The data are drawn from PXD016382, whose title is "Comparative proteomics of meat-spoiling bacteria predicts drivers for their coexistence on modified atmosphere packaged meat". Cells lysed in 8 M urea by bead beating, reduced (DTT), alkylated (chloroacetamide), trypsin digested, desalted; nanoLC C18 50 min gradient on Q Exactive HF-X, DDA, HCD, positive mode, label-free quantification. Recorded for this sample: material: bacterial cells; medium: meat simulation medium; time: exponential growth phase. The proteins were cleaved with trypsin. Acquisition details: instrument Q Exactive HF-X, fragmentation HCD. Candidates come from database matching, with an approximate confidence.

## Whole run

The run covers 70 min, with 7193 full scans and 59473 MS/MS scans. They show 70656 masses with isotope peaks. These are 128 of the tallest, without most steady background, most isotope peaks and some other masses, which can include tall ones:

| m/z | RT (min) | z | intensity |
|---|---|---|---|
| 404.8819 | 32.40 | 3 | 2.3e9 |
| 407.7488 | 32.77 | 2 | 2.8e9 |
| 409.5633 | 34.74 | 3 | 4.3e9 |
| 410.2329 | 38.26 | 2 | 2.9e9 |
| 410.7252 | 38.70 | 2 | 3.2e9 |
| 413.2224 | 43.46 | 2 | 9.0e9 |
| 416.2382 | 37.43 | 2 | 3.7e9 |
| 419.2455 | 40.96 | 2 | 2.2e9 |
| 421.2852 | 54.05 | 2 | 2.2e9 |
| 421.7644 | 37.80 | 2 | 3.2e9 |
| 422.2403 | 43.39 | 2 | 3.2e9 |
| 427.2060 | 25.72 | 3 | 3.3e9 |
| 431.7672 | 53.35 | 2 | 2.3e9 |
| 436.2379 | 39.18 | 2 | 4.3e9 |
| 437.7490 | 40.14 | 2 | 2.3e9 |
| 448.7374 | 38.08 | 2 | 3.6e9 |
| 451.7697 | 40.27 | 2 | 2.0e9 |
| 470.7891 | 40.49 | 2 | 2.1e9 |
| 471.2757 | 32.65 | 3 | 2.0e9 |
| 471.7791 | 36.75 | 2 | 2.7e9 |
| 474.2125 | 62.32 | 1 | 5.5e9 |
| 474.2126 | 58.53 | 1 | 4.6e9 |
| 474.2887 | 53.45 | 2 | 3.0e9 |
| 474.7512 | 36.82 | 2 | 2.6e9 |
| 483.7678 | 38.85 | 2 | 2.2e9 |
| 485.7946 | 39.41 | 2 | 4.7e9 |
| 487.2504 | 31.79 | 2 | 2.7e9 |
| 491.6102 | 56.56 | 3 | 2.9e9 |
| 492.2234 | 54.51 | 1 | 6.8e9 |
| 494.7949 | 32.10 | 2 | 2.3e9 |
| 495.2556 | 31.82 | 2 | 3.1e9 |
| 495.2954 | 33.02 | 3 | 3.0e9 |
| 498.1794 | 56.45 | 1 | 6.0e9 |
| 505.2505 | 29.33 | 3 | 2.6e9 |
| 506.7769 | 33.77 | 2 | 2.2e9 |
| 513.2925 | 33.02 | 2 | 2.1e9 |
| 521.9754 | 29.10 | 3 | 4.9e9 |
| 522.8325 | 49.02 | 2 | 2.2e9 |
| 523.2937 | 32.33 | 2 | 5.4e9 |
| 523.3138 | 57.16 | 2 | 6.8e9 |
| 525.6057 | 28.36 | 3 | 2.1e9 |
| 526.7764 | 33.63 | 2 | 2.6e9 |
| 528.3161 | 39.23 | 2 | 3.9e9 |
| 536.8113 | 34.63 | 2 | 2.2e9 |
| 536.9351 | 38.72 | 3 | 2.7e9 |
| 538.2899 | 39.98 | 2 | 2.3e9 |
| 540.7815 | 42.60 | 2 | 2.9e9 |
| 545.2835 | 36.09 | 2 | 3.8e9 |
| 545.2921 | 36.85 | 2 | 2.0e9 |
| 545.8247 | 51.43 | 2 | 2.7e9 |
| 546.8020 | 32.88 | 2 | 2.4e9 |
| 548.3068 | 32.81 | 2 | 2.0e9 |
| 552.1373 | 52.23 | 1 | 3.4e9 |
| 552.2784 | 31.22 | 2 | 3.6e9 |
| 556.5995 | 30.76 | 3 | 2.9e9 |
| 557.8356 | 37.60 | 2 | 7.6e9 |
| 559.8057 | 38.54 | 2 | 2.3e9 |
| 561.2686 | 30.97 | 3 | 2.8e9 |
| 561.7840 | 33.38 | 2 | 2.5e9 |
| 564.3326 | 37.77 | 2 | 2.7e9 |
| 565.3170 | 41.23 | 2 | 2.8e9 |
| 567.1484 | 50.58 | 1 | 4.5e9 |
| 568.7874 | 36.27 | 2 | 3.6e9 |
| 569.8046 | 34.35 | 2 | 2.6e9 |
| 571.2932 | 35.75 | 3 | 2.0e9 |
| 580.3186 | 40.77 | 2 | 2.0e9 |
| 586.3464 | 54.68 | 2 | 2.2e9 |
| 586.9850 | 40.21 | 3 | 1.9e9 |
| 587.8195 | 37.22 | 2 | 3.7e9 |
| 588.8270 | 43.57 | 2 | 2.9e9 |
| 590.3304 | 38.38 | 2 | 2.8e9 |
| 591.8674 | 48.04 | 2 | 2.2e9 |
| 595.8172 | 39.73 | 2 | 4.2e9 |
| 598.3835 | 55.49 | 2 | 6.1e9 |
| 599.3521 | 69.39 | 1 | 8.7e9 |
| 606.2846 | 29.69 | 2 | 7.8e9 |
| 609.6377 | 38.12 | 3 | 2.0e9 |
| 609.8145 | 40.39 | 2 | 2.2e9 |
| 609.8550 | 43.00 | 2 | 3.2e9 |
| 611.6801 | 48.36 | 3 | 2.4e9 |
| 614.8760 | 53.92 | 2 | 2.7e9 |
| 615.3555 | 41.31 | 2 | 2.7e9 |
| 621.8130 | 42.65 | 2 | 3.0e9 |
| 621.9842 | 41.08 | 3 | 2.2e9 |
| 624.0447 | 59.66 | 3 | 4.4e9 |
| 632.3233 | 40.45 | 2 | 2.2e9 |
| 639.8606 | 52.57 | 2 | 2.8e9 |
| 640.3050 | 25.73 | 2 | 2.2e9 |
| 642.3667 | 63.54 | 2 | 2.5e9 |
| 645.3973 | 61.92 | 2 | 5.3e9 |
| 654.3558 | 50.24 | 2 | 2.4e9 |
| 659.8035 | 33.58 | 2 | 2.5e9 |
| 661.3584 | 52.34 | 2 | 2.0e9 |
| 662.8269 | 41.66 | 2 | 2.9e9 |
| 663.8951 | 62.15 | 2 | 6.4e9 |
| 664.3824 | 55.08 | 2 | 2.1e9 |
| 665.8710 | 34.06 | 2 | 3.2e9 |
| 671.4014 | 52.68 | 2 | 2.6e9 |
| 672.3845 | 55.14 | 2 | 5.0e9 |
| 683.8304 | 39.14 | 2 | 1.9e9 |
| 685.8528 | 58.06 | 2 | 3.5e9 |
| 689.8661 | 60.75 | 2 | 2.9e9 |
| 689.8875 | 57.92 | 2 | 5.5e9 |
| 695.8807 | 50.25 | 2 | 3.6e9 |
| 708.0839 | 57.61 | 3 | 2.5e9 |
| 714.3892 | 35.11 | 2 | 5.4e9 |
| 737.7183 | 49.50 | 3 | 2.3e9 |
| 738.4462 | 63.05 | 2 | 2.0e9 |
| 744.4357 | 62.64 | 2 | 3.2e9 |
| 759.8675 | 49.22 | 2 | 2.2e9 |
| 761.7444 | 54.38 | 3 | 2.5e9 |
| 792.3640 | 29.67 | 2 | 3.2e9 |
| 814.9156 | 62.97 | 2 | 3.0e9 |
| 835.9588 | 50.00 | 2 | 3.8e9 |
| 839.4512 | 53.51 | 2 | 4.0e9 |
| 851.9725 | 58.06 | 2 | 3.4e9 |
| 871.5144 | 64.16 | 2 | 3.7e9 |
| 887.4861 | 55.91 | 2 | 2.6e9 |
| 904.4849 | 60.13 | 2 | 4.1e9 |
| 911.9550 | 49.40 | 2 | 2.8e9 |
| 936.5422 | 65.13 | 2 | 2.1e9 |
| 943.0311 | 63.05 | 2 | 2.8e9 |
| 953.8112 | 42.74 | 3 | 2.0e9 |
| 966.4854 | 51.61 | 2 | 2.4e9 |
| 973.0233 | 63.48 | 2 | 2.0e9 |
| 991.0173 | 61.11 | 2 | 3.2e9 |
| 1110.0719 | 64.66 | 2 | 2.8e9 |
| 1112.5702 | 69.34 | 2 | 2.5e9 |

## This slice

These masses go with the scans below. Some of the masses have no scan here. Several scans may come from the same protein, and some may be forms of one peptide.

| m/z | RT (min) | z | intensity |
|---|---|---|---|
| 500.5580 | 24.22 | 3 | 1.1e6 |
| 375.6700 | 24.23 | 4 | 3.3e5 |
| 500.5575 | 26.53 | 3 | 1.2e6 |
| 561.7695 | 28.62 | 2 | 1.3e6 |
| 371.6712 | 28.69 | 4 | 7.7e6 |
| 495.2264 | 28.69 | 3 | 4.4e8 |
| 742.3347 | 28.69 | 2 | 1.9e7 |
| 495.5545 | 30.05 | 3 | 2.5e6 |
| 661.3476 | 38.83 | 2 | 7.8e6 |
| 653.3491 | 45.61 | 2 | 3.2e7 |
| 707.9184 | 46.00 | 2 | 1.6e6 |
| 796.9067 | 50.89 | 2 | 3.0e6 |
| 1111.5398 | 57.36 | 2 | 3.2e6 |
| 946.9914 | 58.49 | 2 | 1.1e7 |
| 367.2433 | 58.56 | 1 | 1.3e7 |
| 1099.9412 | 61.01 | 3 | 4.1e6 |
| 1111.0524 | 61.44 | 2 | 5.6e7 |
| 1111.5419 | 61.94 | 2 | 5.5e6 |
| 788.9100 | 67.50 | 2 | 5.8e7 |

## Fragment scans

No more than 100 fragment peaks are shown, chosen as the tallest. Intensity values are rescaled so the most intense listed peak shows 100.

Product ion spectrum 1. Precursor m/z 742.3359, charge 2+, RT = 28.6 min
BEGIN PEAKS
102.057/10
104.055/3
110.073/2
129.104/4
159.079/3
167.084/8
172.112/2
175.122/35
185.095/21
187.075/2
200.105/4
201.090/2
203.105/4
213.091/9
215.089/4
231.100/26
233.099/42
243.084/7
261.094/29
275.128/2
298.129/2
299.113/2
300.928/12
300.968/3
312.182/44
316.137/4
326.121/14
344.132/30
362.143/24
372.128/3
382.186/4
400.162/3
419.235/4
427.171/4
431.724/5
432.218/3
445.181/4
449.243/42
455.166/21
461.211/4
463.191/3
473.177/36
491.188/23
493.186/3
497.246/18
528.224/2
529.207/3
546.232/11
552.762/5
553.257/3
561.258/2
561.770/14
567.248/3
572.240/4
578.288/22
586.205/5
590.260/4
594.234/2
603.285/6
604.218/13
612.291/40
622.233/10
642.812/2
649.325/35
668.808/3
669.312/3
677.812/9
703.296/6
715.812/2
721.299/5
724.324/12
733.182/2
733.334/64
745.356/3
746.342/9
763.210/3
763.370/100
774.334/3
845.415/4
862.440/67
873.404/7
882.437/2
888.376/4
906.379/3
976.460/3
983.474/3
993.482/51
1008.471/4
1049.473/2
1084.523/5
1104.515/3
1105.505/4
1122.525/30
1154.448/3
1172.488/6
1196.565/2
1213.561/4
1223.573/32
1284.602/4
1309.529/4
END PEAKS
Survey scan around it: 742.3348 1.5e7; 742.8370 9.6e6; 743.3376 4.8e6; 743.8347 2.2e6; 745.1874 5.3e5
Peptide candidates: {"EMTEMVNAEHHR": "secure"}
Peak annotations: y1 (175.122); y2 (312.182); y3 (449.243); y4 (578.288); y5 (649.325); y6 (763.370); y6++ (382.186); y7 (862.440); y7++ (431.724); y8 (993.482); y8++ (497.246); y9 (1122.525); y9++ (561.770); y10 (1223.573); y10++ (612.291); y11++ (677.812); b2 (261.094); b3 (362.143); b4 (491.188); b5 (622.233); b6 (721.299); b8 (906.379); b10 (1172.488); y3-NH3 (432.218); y4-NH3 (561.258); y6-H2O (745.356); y6-NH3 (746.342); y7-NH3 (845.415); y8-NH3 (976.460); y9-H2O (1104.515); y9-NH3 (1105.505); y9-H2O++ (552.762); y9-NH3++ (553.257); y10-H2O++ (603.285); y11-H2O++ (668.808); b2-H2O (243.084); b3-H2O (344.132); b4-H2O (473.177); b5-H2O (604.218); b8-H2O (888.376); a1 (102.057); a2 (233.099); a4 (463.191); a5 (594.234); precursor-H2O++ (733.334); int. AE (201.090); int. TE-CO (203.105); int. TE-H2O (213.091); int. TE (231.100); int. HH (275.128); int. TEMV (461.211); int. MTEM (493.186); M immonium (104.055); H immonium (110.073); y11-H2O++ M+1 (669.312)

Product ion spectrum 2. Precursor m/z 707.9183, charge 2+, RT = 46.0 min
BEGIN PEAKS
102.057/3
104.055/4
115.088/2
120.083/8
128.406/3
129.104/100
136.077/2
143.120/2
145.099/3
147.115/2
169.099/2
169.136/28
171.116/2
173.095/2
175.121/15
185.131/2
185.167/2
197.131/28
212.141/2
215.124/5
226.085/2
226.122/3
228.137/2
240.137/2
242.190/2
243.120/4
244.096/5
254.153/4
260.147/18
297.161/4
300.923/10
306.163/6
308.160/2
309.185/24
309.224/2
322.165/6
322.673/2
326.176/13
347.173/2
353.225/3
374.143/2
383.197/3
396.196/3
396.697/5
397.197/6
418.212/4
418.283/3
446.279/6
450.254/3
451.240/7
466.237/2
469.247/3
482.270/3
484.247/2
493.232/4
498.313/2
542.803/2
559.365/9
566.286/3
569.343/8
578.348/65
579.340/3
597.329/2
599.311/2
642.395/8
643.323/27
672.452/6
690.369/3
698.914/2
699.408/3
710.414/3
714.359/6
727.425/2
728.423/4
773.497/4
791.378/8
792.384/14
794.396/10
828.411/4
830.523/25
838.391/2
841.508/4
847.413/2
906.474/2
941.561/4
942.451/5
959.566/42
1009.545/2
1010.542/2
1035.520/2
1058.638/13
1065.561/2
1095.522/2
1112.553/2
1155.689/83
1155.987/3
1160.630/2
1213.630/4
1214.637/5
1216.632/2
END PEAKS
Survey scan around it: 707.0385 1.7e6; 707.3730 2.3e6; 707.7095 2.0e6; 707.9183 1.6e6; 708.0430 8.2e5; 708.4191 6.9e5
Peptide candidates: {"MKPVEGTILTVAR": "secure"}
Peak annotations: y1 (175.121); y4 (446.279); y5 (559.365); y6 (672.452); y7 (773.497); y8 (830.523); y9 (959.566); y10 (1058.638); y11 (1155.689); y11++ (578.348); y12++ (642.395); b2 (260.147); y9-H2O (941.561); y11-H2O++ (569.343); b2-NH3 (243.120); precursor-H2O++ (698.914); precursor-NH3++ (699.408); int. PVE (326.176); int. PVEG (383.197); int. PVEGT (484.247); int. PVEGTI (597.329); E immonium (102.057); M immonium (104.055)

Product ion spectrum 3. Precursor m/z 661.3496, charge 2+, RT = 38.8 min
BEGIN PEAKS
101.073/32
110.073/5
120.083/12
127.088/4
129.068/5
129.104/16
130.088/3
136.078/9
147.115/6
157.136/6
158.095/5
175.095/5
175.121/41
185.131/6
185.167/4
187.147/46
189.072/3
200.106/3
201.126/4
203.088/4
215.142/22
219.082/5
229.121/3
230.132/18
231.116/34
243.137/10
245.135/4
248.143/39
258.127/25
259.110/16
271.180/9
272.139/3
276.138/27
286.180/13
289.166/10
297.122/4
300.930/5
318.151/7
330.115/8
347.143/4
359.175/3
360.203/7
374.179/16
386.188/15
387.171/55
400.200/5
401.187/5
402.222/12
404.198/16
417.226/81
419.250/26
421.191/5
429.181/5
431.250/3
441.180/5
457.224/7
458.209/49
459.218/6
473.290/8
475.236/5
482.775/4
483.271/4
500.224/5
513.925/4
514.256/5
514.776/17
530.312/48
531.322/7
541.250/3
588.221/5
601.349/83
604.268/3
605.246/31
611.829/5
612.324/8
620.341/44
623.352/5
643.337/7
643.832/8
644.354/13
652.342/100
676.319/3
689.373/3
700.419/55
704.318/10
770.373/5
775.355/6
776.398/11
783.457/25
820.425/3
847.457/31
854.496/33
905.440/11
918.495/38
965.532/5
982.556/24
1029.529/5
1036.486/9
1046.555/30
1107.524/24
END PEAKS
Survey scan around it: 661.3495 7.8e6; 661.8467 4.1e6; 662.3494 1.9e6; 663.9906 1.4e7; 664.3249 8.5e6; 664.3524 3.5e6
Peptide candidates: {"QFQAM[Oxidation]VAIGANR": "secure"}
Peak annotations: y1 (175.121); y2 (289.166); y3 (360.203); y4 (417.226); y5 (530.312); y6 (601.349); y7 (700.419); y8 (847.457); y9 (918.495); y10 (1046.555); b2 (276.138); b3 (404.198); b4 (475.236); y1-NH3 (158.095); y2-NH3 (272.139); y4-NH3 (400.200); y8-CH4SO (783.457); y9-CH4SO (854.496); y10-CH4SO (982.556); y10-NH3 (1029.529); b2-H2O (258.127); b2-NH3 (259.110); b3-H2O (386.188); b3-NH3 (387.171); b4-H2O (457.224); b4-NH3 (458.209); b5-H2O (604.268); b5-NH3 (605.246); b6-NH3 (704.318); b7-NH3 (775.355); a1 (101.073); a2 (248.143); precursor-H2O++ (652.342); int. GA (129.068); int. AI-CO (157.136); int. AI (185.131); int. QA (200.106); int. AM[Oxidation] (219.082); int. AM[Oxidation]V (318.151); int. QAM[Oxidation] (347.143); F immonium (120.083)

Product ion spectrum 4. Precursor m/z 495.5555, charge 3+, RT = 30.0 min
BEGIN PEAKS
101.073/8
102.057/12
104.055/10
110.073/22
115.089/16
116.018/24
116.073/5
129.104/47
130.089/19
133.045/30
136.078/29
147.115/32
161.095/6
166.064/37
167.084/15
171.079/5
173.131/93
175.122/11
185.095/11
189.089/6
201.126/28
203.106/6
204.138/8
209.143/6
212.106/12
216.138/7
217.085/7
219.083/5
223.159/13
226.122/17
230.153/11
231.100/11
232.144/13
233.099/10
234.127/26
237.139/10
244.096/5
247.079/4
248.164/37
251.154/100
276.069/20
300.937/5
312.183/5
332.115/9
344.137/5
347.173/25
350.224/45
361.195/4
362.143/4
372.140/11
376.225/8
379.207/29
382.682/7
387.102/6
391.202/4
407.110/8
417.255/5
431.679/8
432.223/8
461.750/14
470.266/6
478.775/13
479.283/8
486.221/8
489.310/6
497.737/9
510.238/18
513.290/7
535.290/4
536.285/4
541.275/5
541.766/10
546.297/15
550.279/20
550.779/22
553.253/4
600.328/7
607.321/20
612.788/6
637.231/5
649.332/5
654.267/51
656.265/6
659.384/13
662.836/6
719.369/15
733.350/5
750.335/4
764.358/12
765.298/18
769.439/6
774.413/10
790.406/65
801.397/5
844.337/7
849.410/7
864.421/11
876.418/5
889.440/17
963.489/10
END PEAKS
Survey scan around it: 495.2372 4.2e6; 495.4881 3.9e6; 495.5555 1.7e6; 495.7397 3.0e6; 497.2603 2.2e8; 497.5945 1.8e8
Peptide candidates: {"EMTEMVN[Deamidated]AEHHR": "outside chance"}
Peak annotations: y1 (175.122); y2 (312.183); y5 (649.332); y6 (764.358); y6++ (382.682); y8++ (497.737); y10++ (612.788); b3 (362.143); y9-H2O++ (553.253); b3-H2O (344.137); a1 (102.057); a2 (233.099); M immonium (104.055); H immonium (110.073)

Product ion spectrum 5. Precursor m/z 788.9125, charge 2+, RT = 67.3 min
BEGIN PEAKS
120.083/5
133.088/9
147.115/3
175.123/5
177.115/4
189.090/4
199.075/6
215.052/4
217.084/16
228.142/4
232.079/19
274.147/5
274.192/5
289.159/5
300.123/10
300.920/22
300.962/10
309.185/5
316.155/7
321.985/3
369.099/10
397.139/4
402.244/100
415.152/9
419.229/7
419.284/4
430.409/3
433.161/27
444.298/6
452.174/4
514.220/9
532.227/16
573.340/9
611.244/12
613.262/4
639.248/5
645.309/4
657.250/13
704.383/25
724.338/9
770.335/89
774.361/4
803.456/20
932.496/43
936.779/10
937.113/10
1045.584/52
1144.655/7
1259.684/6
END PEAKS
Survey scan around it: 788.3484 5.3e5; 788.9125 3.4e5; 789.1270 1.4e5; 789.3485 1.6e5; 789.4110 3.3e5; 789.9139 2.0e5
Peptide candidates: {"DTTDVIEVMEAVVR": "secure"}
Peak annotations: y1 (175.123); y2 (274.192); y4 (444.298); y5 (573.340); y6 (704.383); y7 (803.456); y8 (932.496); y9 (1045.584); y10 (1144.655); y11 (1259.684); b2 (217.084); b4 (433.161); b5 (532.227); b6 (645.309); b7 (774.361); b2-H2O (199.075); b3-H2O (300.123); b4-H2O (415.152); b5-H2O (514.220); a2 (189.090); int. TDV (316.155)

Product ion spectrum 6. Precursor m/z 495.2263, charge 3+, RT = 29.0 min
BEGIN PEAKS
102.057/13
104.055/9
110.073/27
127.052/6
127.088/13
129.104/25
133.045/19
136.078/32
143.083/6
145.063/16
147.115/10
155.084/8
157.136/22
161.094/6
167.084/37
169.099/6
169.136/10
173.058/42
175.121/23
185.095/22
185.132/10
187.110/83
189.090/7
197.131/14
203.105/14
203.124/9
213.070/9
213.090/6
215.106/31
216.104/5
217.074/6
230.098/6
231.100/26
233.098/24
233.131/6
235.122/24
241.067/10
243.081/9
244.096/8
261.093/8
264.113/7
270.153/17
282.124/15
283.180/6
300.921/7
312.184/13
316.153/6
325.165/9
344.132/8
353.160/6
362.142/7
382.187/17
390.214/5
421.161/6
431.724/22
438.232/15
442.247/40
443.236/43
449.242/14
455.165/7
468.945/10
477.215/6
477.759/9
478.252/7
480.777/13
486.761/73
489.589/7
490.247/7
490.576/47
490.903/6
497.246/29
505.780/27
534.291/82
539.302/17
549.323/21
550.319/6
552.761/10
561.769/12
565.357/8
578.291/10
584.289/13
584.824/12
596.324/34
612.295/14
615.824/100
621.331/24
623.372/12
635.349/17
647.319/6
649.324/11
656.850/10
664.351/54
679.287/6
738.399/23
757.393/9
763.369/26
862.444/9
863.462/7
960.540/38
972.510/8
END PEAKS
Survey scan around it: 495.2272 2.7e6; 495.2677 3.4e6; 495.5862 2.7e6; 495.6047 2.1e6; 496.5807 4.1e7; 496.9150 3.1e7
The same neutral mass as scan 1, in a different charge state and at about the same time. Shared peaks include scan 1's y5, y6, y6++, y7, y7++, y8++, y9++ and y10++.
Peptide candidates: {"EMTEMVNAEHHR": "secure"}
Peak annotations: y1 (175.121); y2 (312.184); y3 (449.242); y4 (578.291); y5 (649.324); y5++ (325.165); y6 (763.369); y6++ (382.187); y7 (862.444); y7++ (431.724); y8++ (497.246); y9++ (561.769); y10++ (612.295); b2 (261.093); b3 (362.142); y9-H2O++ (552.761); b2-H2O (243.081); b3-H2O (344.132); a1 (102.057); a2 (233.098); M immonium (104.055); H immonium (110.073)

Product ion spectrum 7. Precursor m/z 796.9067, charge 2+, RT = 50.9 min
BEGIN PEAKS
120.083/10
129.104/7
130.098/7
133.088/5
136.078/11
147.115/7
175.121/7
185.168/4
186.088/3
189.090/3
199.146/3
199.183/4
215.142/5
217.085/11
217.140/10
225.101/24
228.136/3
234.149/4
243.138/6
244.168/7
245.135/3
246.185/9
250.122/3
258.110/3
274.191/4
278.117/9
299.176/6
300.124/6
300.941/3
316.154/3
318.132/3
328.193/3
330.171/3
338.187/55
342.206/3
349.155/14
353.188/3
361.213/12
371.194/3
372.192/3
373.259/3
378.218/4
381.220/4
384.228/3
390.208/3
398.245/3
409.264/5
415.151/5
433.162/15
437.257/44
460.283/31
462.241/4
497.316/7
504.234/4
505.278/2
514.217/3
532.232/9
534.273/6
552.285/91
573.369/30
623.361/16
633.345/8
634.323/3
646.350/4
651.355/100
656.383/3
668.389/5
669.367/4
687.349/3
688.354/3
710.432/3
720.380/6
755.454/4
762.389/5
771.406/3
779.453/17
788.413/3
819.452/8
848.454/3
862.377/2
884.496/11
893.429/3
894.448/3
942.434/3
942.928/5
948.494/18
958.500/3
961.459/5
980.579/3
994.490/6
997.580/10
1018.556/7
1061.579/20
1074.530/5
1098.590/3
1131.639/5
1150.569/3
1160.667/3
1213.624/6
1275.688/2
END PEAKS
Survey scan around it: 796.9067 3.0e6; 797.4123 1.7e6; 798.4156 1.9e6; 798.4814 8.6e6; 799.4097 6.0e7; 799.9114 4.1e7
Compared with scan 5, the neutral mass is about 15.99 Da heavier. Recurring here: scan 5's b2, b4, b5, y1 and y2. Moved by the same mass: scan 5's y6 to 720.380, y7 to 819.452, y8 to 948.494, y9 to 1061.579, y11 to 1275.688.
Peptide candidates: {"DTTDVIEVM[Oxidation]EAVVR": "probable"}
Peak annotations: y1 (175.121); y2 (274.191); y3 (373.259); y6 (720.380); y7 (819.452); y8 (948.494); y9 (1061.579); y11 (1275.688); b2 (217.085); b3 (318.132); b4 (433.162); b5 (532.232); y6-CH4SO (656.383); y7-CH4SO (755.454); y9-CH4SO (997.580); b3-H2O (300.124); b4-H2O (415.151); b5-H2O (514.217); a2 (189.090); a5 (504.234)
Likely also present: TREEALALVDDFSK/2 at m/z 797.42, with y1 (147.115); y2 (234.149); y3 (381.220); b7 (771.406); b8 (884.496); b10 (1098.590); b11 (1213.624)

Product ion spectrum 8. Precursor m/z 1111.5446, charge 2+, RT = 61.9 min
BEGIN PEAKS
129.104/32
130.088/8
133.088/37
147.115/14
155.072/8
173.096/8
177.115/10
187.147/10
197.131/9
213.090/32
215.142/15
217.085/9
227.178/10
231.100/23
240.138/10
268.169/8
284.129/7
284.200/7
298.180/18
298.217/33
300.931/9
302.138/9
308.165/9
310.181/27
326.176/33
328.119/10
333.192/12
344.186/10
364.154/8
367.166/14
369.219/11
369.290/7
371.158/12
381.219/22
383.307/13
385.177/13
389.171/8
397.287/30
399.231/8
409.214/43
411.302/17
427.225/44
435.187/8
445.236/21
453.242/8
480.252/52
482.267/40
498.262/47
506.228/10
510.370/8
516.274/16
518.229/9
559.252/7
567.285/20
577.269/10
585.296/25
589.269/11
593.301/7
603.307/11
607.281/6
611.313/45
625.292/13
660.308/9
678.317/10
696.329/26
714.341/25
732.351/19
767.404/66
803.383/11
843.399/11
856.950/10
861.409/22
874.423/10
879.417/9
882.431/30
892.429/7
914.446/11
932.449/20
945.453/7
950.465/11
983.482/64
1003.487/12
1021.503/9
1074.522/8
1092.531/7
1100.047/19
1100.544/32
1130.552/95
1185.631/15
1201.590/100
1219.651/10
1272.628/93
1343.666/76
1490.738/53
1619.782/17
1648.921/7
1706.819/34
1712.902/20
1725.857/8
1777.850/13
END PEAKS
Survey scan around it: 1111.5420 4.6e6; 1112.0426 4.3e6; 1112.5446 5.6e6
Peptide candidates: {"ETLTASEFAAAFTN[Deamidated]GVETAYK": "secure"}
Peak annotations: y1 (147.115); y2 (310.181); y3 (381.219); y4 (482.267); y5 (611.313); y7 (767.404); y8 (882.431); y9 (983.482); y10 (1130.552); y11 (1201.590); y12 (1272.628); y13 (1343.666); y14 (1490.738); y15 (1619.782); y16 (1706.819); y17 (1777.850); b2 (231.100); b3 (344.186); b4 (445.236); b5 (516.274); b6 (603.307); b7 (732.351); b8 (879.417); b9 (950.465); b10 (1021.503); b11 (1092.531); y1-H2O (129.104); y1-NH3 (130.088); y5-H2O (593.301); b2-H2O (213.090); b3-H2O (326.176); b4-H2O (427.225); b5-H2O (498.262); b6-H2O (585.296); b7-H2O (714.341); b8-H2O (861.409); b9-H2O (932.449); b10-H2O (1003.487); b11-H2O (1074.522); int. TA (173.096); int. TL-CO (187.147); int. TL-H2O (197.131); int. TL (215.142); int. SE (217.085); int. ETA-H2O (284.129); int. ETA (302.138); int. SEF (364.154); int. TASE (389.171)

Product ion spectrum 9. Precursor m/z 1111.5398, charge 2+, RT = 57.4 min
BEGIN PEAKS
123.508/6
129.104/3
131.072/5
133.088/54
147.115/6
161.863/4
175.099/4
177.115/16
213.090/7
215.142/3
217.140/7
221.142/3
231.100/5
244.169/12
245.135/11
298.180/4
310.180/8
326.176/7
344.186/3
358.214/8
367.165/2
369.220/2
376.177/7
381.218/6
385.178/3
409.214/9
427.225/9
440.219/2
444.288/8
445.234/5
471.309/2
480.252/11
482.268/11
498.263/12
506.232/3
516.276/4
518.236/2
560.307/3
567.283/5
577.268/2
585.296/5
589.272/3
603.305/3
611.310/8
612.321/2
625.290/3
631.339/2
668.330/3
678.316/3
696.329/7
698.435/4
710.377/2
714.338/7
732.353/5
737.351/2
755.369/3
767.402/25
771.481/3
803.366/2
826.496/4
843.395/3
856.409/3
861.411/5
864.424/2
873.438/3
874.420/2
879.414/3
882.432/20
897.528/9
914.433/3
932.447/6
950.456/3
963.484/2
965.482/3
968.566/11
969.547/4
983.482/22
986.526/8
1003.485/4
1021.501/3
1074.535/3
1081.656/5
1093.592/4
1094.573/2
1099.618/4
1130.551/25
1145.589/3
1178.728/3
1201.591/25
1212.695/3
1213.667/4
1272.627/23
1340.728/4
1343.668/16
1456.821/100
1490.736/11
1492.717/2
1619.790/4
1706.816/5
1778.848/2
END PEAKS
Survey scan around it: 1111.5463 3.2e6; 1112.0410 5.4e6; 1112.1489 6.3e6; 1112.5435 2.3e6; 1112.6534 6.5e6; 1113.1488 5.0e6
Same precursor as scan 8, but 5 min earlier. Recurring here: scan 8's y9, y10, y11, y12, y13, y14, y15 and y16.
Peptide candidates: {"ETLTASEFAAAFTN[Deamidated]GVETAYK": "secure"}
Peak annotations: y1 (147.115); y2 (310.180); y3 (381.218); y4 (482.268); y5 (611.310); y6 (710.377); y7 (767.402); y8 (882.432); y9 (983.482); y10 (1130.551); y11 (1201.591); y12 (1272.627); y13 (1343.668); y14 (1490.736); y15 (1619.790); y16 (1706.816); b2 (231.100); b3 (344.186); b4 (445.234); b5 (516.276); b6 (603.305); b7 (732.353); b8 (879.414); b9 (950.456); b10 (1021.501); y1-H2O (129.104); y8-H2O (864.424); y9-H2O (965.482); y14-NH3++ (737.351); b2-H2O (213.090); b3-H2O (326.176); b4-H2O (427.225); b5-H2O (498.263); b6-H2O (585.296); b7-H2O (714.338); b8-H2O (861.411); b9-H2O (932.447); b10-H2O (1003.485); b11-H2O (1074.535); int. TL (215.142)

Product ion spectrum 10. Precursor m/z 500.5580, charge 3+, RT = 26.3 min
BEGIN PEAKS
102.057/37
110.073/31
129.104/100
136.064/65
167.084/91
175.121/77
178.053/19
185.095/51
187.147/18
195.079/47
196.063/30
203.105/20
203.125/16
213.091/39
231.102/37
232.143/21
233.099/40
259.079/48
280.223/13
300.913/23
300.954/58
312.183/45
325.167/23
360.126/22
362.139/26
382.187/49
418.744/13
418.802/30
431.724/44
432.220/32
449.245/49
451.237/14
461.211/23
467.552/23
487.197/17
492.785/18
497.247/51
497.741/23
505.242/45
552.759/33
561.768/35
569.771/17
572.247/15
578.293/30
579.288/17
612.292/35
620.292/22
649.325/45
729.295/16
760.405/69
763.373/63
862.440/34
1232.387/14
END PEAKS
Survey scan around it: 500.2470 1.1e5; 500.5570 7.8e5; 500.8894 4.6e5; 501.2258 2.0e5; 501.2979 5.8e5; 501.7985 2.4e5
Against scan 1, the neutral mass is about 15.99 Da heavier. The peaks in common include scan 1's y5, y6, y6++, y7, y7++, y8++, y9++ and y10++.
Peptide candidates: {"EM[Oxidation]TEMVNAEHHR": "secure"}
Peak annotations: y1 (175.121); y2 (312.183); y3 (449.245); y4 (578.293); y5 (649.325); y5++ (325.167); y6 (763.373); y6++ (382.187); y7 (862.440); y7++ (431.724); y8++ (497.247); y9++ (561.768); y10++ (612.292); y3-NH3 (432.220); y9-H2O++ (552.759); b2-CH4SO (213.091); b2-H2O (259.079); b3-H2O (360.126); a1 (102.057); int. TEMV (461.211); H immonium (110.073)

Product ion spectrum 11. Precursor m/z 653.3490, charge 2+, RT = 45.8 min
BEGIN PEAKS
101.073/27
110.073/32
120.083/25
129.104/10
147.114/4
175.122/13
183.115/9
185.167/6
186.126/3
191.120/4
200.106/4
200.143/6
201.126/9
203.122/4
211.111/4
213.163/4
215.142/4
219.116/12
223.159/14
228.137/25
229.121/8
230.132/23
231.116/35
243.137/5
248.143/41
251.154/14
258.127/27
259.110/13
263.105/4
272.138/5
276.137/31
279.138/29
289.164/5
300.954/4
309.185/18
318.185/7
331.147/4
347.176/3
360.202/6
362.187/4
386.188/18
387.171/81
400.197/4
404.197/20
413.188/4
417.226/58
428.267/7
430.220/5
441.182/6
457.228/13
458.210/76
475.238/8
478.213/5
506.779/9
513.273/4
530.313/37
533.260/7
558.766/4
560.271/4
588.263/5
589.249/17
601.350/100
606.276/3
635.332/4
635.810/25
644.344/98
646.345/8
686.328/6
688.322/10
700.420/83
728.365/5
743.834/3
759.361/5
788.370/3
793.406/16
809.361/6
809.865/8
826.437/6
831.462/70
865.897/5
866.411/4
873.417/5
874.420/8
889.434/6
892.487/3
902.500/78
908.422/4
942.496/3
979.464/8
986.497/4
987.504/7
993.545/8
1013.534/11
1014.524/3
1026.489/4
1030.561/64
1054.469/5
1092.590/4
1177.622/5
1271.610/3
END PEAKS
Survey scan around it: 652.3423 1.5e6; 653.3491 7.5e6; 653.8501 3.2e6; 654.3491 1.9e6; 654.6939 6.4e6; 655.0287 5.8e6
Compared with scan 3, the neutral mass is about 16.00 Da lighter. The peaks in common include scan 3's b4, y1, y2, y3, y4, y5, y6 and y7. Moved by the same mass: scan 3's y8 to 831.462, y9 to 902.500, y10 to 1030.561.
Peptide candidates: {"QFQAMVAIGANR": "secure"}
Peak annotations: y1 (175.122); y2 (289.164); y3 (360.202); y4 (417.226); y5 (530.313); y6 (601.350); y7 (700.420); y8 (831.462); y9 (902.500); y10 (1030.561); y11 (1177.622); b2 (276.137); b3 (404.197); b4 (475.238); b5 (606.276); y2-NH3 (272.138); y4-NH3 (400.197); y10-NH3 (1013.534); b2-H2O (258.127); b2-NH3 (259.110); b3-H2O (386.188); b3-NH3 (387.171); b4-H2O (457.228); b4-NH3 (458.210); b5-H2O (588.263); b5-NH3 (589.249); b6-NH3 (688.322); b7-NH3 (759.361); a1 (101.073); a2 (248.143); precursor-H2O++ (644.344); int. QA (200.106); int. QAM (331.147); int. FQA (347.176); int. QAMV (430.220); F immonium (120.083)

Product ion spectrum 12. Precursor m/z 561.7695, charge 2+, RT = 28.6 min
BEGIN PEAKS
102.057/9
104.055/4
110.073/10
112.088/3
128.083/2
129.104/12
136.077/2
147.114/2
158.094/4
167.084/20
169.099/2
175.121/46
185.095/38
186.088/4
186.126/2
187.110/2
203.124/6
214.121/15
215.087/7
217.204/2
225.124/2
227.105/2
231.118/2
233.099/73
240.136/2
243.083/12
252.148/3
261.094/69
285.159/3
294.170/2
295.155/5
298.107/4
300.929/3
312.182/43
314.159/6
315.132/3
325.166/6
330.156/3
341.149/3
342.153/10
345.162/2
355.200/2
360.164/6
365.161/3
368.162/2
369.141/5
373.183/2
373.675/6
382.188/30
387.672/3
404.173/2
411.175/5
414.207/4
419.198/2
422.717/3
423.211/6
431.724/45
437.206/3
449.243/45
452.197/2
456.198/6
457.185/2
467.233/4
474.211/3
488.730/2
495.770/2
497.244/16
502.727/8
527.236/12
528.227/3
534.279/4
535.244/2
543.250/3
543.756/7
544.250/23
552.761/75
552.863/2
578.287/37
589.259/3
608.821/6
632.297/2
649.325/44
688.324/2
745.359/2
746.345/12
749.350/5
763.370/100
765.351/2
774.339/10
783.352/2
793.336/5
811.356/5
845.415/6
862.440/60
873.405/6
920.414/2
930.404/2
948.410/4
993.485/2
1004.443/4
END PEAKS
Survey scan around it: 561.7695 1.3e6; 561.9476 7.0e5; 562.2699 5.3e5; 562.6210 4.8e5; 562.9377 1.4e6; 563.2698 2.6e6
Compared with scan 6, this peptide measures about 361.13 Da lighter. Shared peaks include that scan's y4, y5, y5++, y6, y6++, y7, y7++ and y8++.
Peptide candidates: {"EMVNAEHHR": "secure"}
Peak annotations: y1 (175.121); y2 (312.182); y3 (449.243); y4 (578.287); y5 (649.325); y5++ (325.166); y6 (763.370); y6++ (382.188); y7 (862.440); y7++ (431.724); y8 (993.485); y8++ (497.244); b2 (261.094); b3 (360.164); b4 (474.211); b7 (811.356); b8 (948.410); y1-NH3 (158.094); y2-H2O (294.170); y2-NH3 (295.155); y5-NH3 (632.297); y6-H2O (745.359); y6-NH3 (746.345); y6-H2O++ (373.183); y6-NH3++ (373.675); y7-NH3 (845.415); y7-H2O++ (422.717); y7-NH3++ (423.211); y8-NH3++ (488.730); b2-H2O (243.083); b3-H2O (342.153); b4-H2O (456.198); b4-NH3 (457.185); b5-H2O (527.236); b7-H2O (793.336); b8-H2O (930.404); a1 (102.057); a2 (233.099); a7 (783.352); a8 (920.414); precursor-H2O++ (552.761); int. NA (186.088); int. VN-CO (186.126); int. MV-CO (203.124); int. VN (214.121); int. MV (231.118); int. VNA (285.159); int. NAE (315.132); int. MVN (345.162); int. EHH (404.173); int. VNAE (414.207); int. NAEH (452.197); M immonium (104.055); H immonium (110.073); R-NH3 immonium (112.088)

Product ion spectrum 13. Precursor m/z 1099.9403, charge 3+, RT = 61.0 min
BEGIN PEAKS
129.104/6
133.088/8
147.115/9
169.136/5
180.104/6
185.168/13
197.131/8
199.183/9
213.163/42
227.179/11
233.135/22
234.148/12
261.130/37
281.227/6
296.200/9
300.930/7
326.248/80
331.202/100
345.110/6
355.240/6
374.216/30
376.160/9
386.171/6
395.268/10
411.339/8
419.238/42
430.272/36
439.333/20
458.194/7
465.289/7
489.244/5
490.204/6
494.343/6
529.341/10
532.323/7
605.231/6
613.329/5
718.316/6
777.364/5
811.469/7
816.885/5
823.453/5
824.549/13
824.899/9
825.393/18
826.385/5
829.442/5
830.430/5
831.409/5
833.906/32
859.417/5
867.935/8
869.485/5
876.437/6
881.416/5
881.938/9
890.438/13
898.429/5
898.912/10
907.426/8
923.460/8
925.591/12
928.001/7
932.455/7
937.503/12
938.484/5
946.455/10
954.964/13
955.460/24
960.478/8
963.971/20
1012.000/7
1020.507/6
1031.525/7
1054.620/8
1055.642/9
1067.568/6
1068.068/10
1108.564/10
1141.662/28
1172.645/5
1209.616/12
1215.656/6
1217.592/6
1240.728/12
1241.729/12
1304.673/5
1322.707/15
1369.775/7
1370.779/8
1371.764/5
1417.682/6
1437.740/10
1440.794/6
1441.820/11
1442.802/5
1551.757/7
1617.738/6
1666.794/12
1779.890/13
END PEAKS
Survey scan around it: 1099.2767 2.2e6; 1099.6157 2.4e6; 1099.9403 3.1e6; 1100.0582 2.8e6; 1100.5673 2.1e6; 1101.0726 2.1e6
Peptide candidates: {"VIILPNNKNIFM[Oxidation]AADQAAEVSDTPVVVVPSK at M+2": "uncertain", "VIILPNNKN[Deamidated]IFM[Oxidation]AADQAAEVSDTPVVVVPSK at M+1": "outside chance", "VIILPNN[Deamidated]KNIFM[Oxidation]AADQAAEVSDTPVVVVPSK at M+1": "outside chance", "VIILPN[Deamidated]NKNIFM[Oxidation]AADQAAEVSDTPVVVVPSK at M+1": "outside chance"}
Peak annotations for the first candidate: y1 (147.115); y2 (234.148); y3 (331.202); y4 (430.272); y5 (529.341); y9 (925.591); b2 (213.163); b3 (326.248); b4 (439.333); y1-H2O (129.104); y7-H2O++ (355.240); a2 (185.168); a4 (411.339); int. PVV (296.200); int. AADQ (386.171); int. PVVV (395.268); int. PVVVV (494.343)

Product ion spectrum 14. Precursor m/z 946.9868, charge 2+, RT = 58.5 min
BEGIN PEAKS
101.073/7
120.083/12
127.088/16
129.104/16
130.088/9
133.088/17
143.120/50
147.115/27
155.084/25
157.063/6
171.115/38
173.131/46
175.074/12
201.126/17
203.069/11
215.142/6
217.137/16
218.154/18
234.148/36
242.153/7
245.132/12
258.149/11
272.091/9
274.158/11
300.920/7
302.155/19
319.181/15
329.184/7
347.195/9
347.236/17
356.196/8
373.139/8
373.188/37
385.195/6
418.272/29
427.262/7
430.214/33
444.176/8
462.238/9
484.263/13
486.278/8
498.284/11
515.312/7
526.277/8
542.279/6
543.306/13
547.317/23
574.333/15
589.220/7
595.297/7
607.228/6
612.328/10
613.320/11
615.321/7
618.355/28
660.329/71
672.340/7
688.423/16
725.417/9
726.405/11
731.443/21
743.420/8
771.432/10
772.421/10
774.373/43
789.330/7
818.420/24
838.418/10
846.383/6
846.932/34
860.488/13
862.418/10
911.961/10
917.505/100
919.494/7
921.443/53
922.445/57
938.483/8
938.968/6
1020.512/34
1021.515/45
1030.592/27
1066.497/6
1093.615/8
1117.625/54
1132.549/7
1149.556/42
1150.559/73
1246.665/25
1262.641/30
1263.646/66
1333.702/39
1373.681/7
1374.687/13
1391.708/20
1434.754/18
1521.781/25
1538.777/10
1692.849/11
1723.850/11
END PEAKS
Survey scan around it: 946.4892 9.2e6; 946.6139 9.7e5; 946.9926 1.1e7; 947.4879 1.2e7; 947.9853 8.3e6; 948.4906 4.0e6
Peptide candidates: {"AVNSSTSESIGELAEALSK": "secure"}
Peak annotations: y1 (147.115); y2 (234.148); y3 (347.236); y4 (418.272); y5 (547.317); y6 (618.355); y7 (731.443); y8 (860.488); y9 (917.505); y10 (1030.592); y11 (1117.625); y12 (1246.665); y13 (1333.702); y14 (1434.754); y15 (1521.781); b2 (171.115); y1-H2O (129.104); y1-NH3 (130.088); y12-NH3++ (615.321); a2 (143.120); precursor-NH3++ (938.483); int. SIG (258.149)

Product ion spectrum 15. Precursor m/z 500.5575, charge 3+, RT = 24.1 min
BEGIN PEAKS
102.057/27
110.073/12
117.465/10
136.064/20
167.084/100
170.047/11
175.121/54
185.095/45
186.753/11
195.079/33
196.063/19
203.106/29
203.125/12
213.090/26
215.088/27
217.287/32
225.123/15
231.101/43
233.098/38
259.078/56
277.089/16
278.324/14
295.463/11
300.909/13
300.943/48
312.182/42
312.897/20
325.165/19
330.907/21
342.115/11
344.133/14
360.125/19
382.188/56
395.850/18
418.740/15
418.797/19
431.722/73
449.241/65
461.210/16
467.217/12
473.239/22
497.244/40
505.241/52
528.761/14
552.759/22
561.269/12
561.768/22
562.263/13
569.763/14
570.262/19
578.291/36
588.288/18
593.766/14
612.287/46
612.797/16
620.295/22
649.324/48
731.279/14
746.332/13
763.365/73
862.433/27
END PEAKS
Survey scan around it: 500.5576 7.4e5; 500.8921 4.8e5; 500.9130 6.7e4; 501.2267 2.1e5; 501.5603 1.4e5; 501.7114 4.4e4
The same precursor as scan 10, but 2 min earlier. Recurring here: that scan's y5++, y6, y6++, y7, y7++, y8++, y9++ and y10++.
Peptide candidates: {"EM[Oxidation]TEMVNAEHHR": "secure"}
Peak annotations: y1 (175.121); y2 (312.182); y3 (449.241); y3++ (225.123); y4 (578.291); y5 (649.324); y5++ (325.165); y6 (763.365); y6++ (382.188); y7 (862.433); y7++ (431.722); y8++ (497.244); y9++ (561.768); y10++ (612.287); b2 (277.089); y9-H2O++ (552.759); b2-CH4SO (213.090); b2-H2O (259.078); b3-H2O (360.125); a1 (102.057); int. TE-CO (203.106); int. TE (231.101); int. TEMV (461.210); H immonium (110.073)

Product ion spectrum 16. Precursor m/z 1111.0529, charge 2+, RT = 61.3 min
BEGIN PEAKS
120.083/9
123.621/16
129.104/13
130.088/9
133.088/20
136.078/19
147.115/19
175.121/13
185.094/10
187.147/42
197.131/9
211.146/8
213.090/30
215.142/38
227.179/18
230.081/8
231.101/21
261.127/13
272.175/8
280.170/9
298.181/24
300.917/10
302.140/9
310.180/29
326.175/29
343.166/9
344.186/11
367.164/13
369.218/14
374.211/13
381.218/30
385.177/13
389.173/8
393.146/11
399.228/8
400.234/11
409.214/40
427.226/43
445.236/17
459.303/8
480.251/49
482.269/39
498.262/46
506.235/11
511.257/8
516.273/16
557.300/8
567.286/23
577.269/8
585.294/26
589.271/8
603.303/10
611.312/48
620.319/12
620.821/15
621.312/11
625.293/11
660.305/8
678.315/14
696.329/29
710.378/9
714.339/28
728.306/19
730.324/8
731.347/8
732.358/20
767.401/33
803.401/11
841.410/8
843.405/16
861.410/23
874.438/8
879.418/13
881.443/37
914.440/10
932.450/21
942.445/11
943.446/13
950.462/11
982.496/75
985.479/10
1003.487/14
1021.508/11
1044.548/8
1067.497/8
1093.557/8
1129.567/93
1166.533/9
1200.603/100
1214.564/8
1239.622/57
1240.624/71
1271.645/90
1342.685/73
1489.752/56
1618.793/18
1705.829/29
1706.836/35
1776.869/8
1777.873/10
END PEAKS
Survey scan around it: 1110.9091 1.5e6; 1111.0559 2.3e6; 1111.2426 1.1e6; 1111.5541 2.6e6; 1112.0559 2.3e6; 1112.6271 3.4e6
Compared with scan 9, this peptide measures about 0.97 Da lighter. The peaks in common include scan 9's b9, y1, y2, y3, y4, y5, y6 and y7. Shifted by that mass: scan 9's y8 to 881.443, y9 to 982.496, y10 to 1129.567, y11 to 1200.603, y12 to 1271.645.
Peptide candidates: {"ETLTASEFAAAFTNGVETAYK": "secure"}
Peak annotations: y1 (147.115); y2 (310.180); y3 (381.218); y4 (482.269); y5 (611.312); y6 (710.378); y7 (767.401); y8 (881.443); y9 (982.496); y10 (1129.567); y11 (1200.603); y12 (1271.645); y13 (1342.685); y14 (1489.752); y15 (1618.793); y16 (1705.829); y17 (1776.869); b2 (231.101); b3 (344.186); b4 (445.236); b5 (516.273); b6 (603.303); b7 (732.358); b8 (879.418); b9 (950.462); y1-H2O (129.104); y1-NH3 (130.088); b2-H2O (213.090); b3-H2O (326.175); b4-H2O (427.226); b5-H2O (498.262); b6-H2O (585.294); b7-H2O (714.339); b8-H2O (861.410); b9-H2O (932.450); b10-H2O (1003.487); int. TL-CO (187.147); int. TL-H2O (197.131); int. TL (215.142); int. ETA (302.140); int. TASE (389.173); F immonium (120.083); Y immonium (136.078); y16 M+1 (1706.836); y17 M+1 (1777.873)

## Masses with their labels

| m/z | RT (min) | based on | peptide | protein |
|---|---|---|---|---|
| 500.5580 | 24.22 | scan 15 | EM[Oxidation]TEMVNAEHHR | DhaL domain-containing protein (A0A2R8A0M3) |
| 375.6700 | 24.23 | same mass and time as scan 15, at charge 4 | EM[Oxidation]TEMVNAEHHR | DhaL domain-containing protein (A0A2R8A0M3) |
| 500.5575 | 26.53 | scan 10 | EM[Oxidation]TEMVNAEHHR | DhaL domain-containing protein (A0A2R8A0M3) |
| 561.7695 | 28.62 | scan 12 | EMVNAEHHR | DhaL domain-containing protein (A0A2R8A0M3) |
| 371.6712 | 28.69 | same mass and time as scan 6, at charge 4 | EMTEMVNAEHHR | DhaL domain-containing protein (A0A2R8A0M3) |
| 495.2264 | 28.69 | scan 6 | EMTEMVNAEHHR | DhaL domain-containing protein (A0A2R8A0M3) |
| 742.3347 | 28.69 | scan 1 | EMTEMVNAEHHR | DhaL domain-containing protein (A0A2R8A0M3) |
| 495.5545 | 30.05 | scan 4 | EMTEMVN[Deamidated]AEHHR (only a guess) | DhaL domain-containing protein (A0A2R8A0M3), if the peptide is right |
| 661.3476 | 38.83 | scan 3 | QFQAM[Oxidation]VAIGANR | DhaL domain-containing protein (A0A2R8A0M3) |
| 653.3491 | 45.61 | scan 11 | QFQAMVAIGANR | DhaL domain-containing protein (A0A2R8A0M3) |
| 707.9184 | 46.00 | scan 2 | MKPVEGTILTVAR | DhaL domain-containing protein (A0A2R8A0M3) |
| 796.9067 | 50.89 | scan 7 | DTTDVIEVM[Oxidation]EAVVR | DhaL domain-containing protein (A0A2R8A0M3) |
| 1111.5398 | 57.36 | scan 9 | ETLTASEFAAAFTN[Deamidated]GVETAYK | DhaL domain-containing protein (A0A2R8A0M3) |
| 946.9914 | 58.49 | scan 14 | AVNSSTSESIGELAEALSK | DhaL domain-containing protein (A0A2R8A0M3) |
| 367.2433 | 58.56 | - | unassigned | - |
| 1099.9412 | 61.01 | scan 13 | VIILPNNKNIFM[Oxidation]AADQAAEVSDTPVVVVPSK at M+2 (uncertain) | a variant or close relative of DhaL domain-containing protein (A0A2R8A0M3) |
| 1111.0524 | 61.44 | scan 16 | ETLTASEFAAAFTNGVETAYK | DhaL domain-containing protein (A0A2R8A0M3) |
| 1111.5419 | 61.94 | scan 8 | ETLTASEFAAAFTN[Deamidated]GVETAYK | DhaL domain-containing protein (A0A2R8A0M3) |
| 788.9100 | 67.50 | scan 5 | DTTDVIEVMEAVVR | DhaL domain-containing protein (A0A2R8A0M3) |

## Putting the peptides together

- Scans 1, 2, 3, 5, 6, 7, 8, 9, 10, 11, 12, 13, 14, 15 and 16: 8 peptides of DhaL domain-containing protein (CKN69_10815, A0A2R8A0M3) or of its close relatives. Scan 4 may belong here too.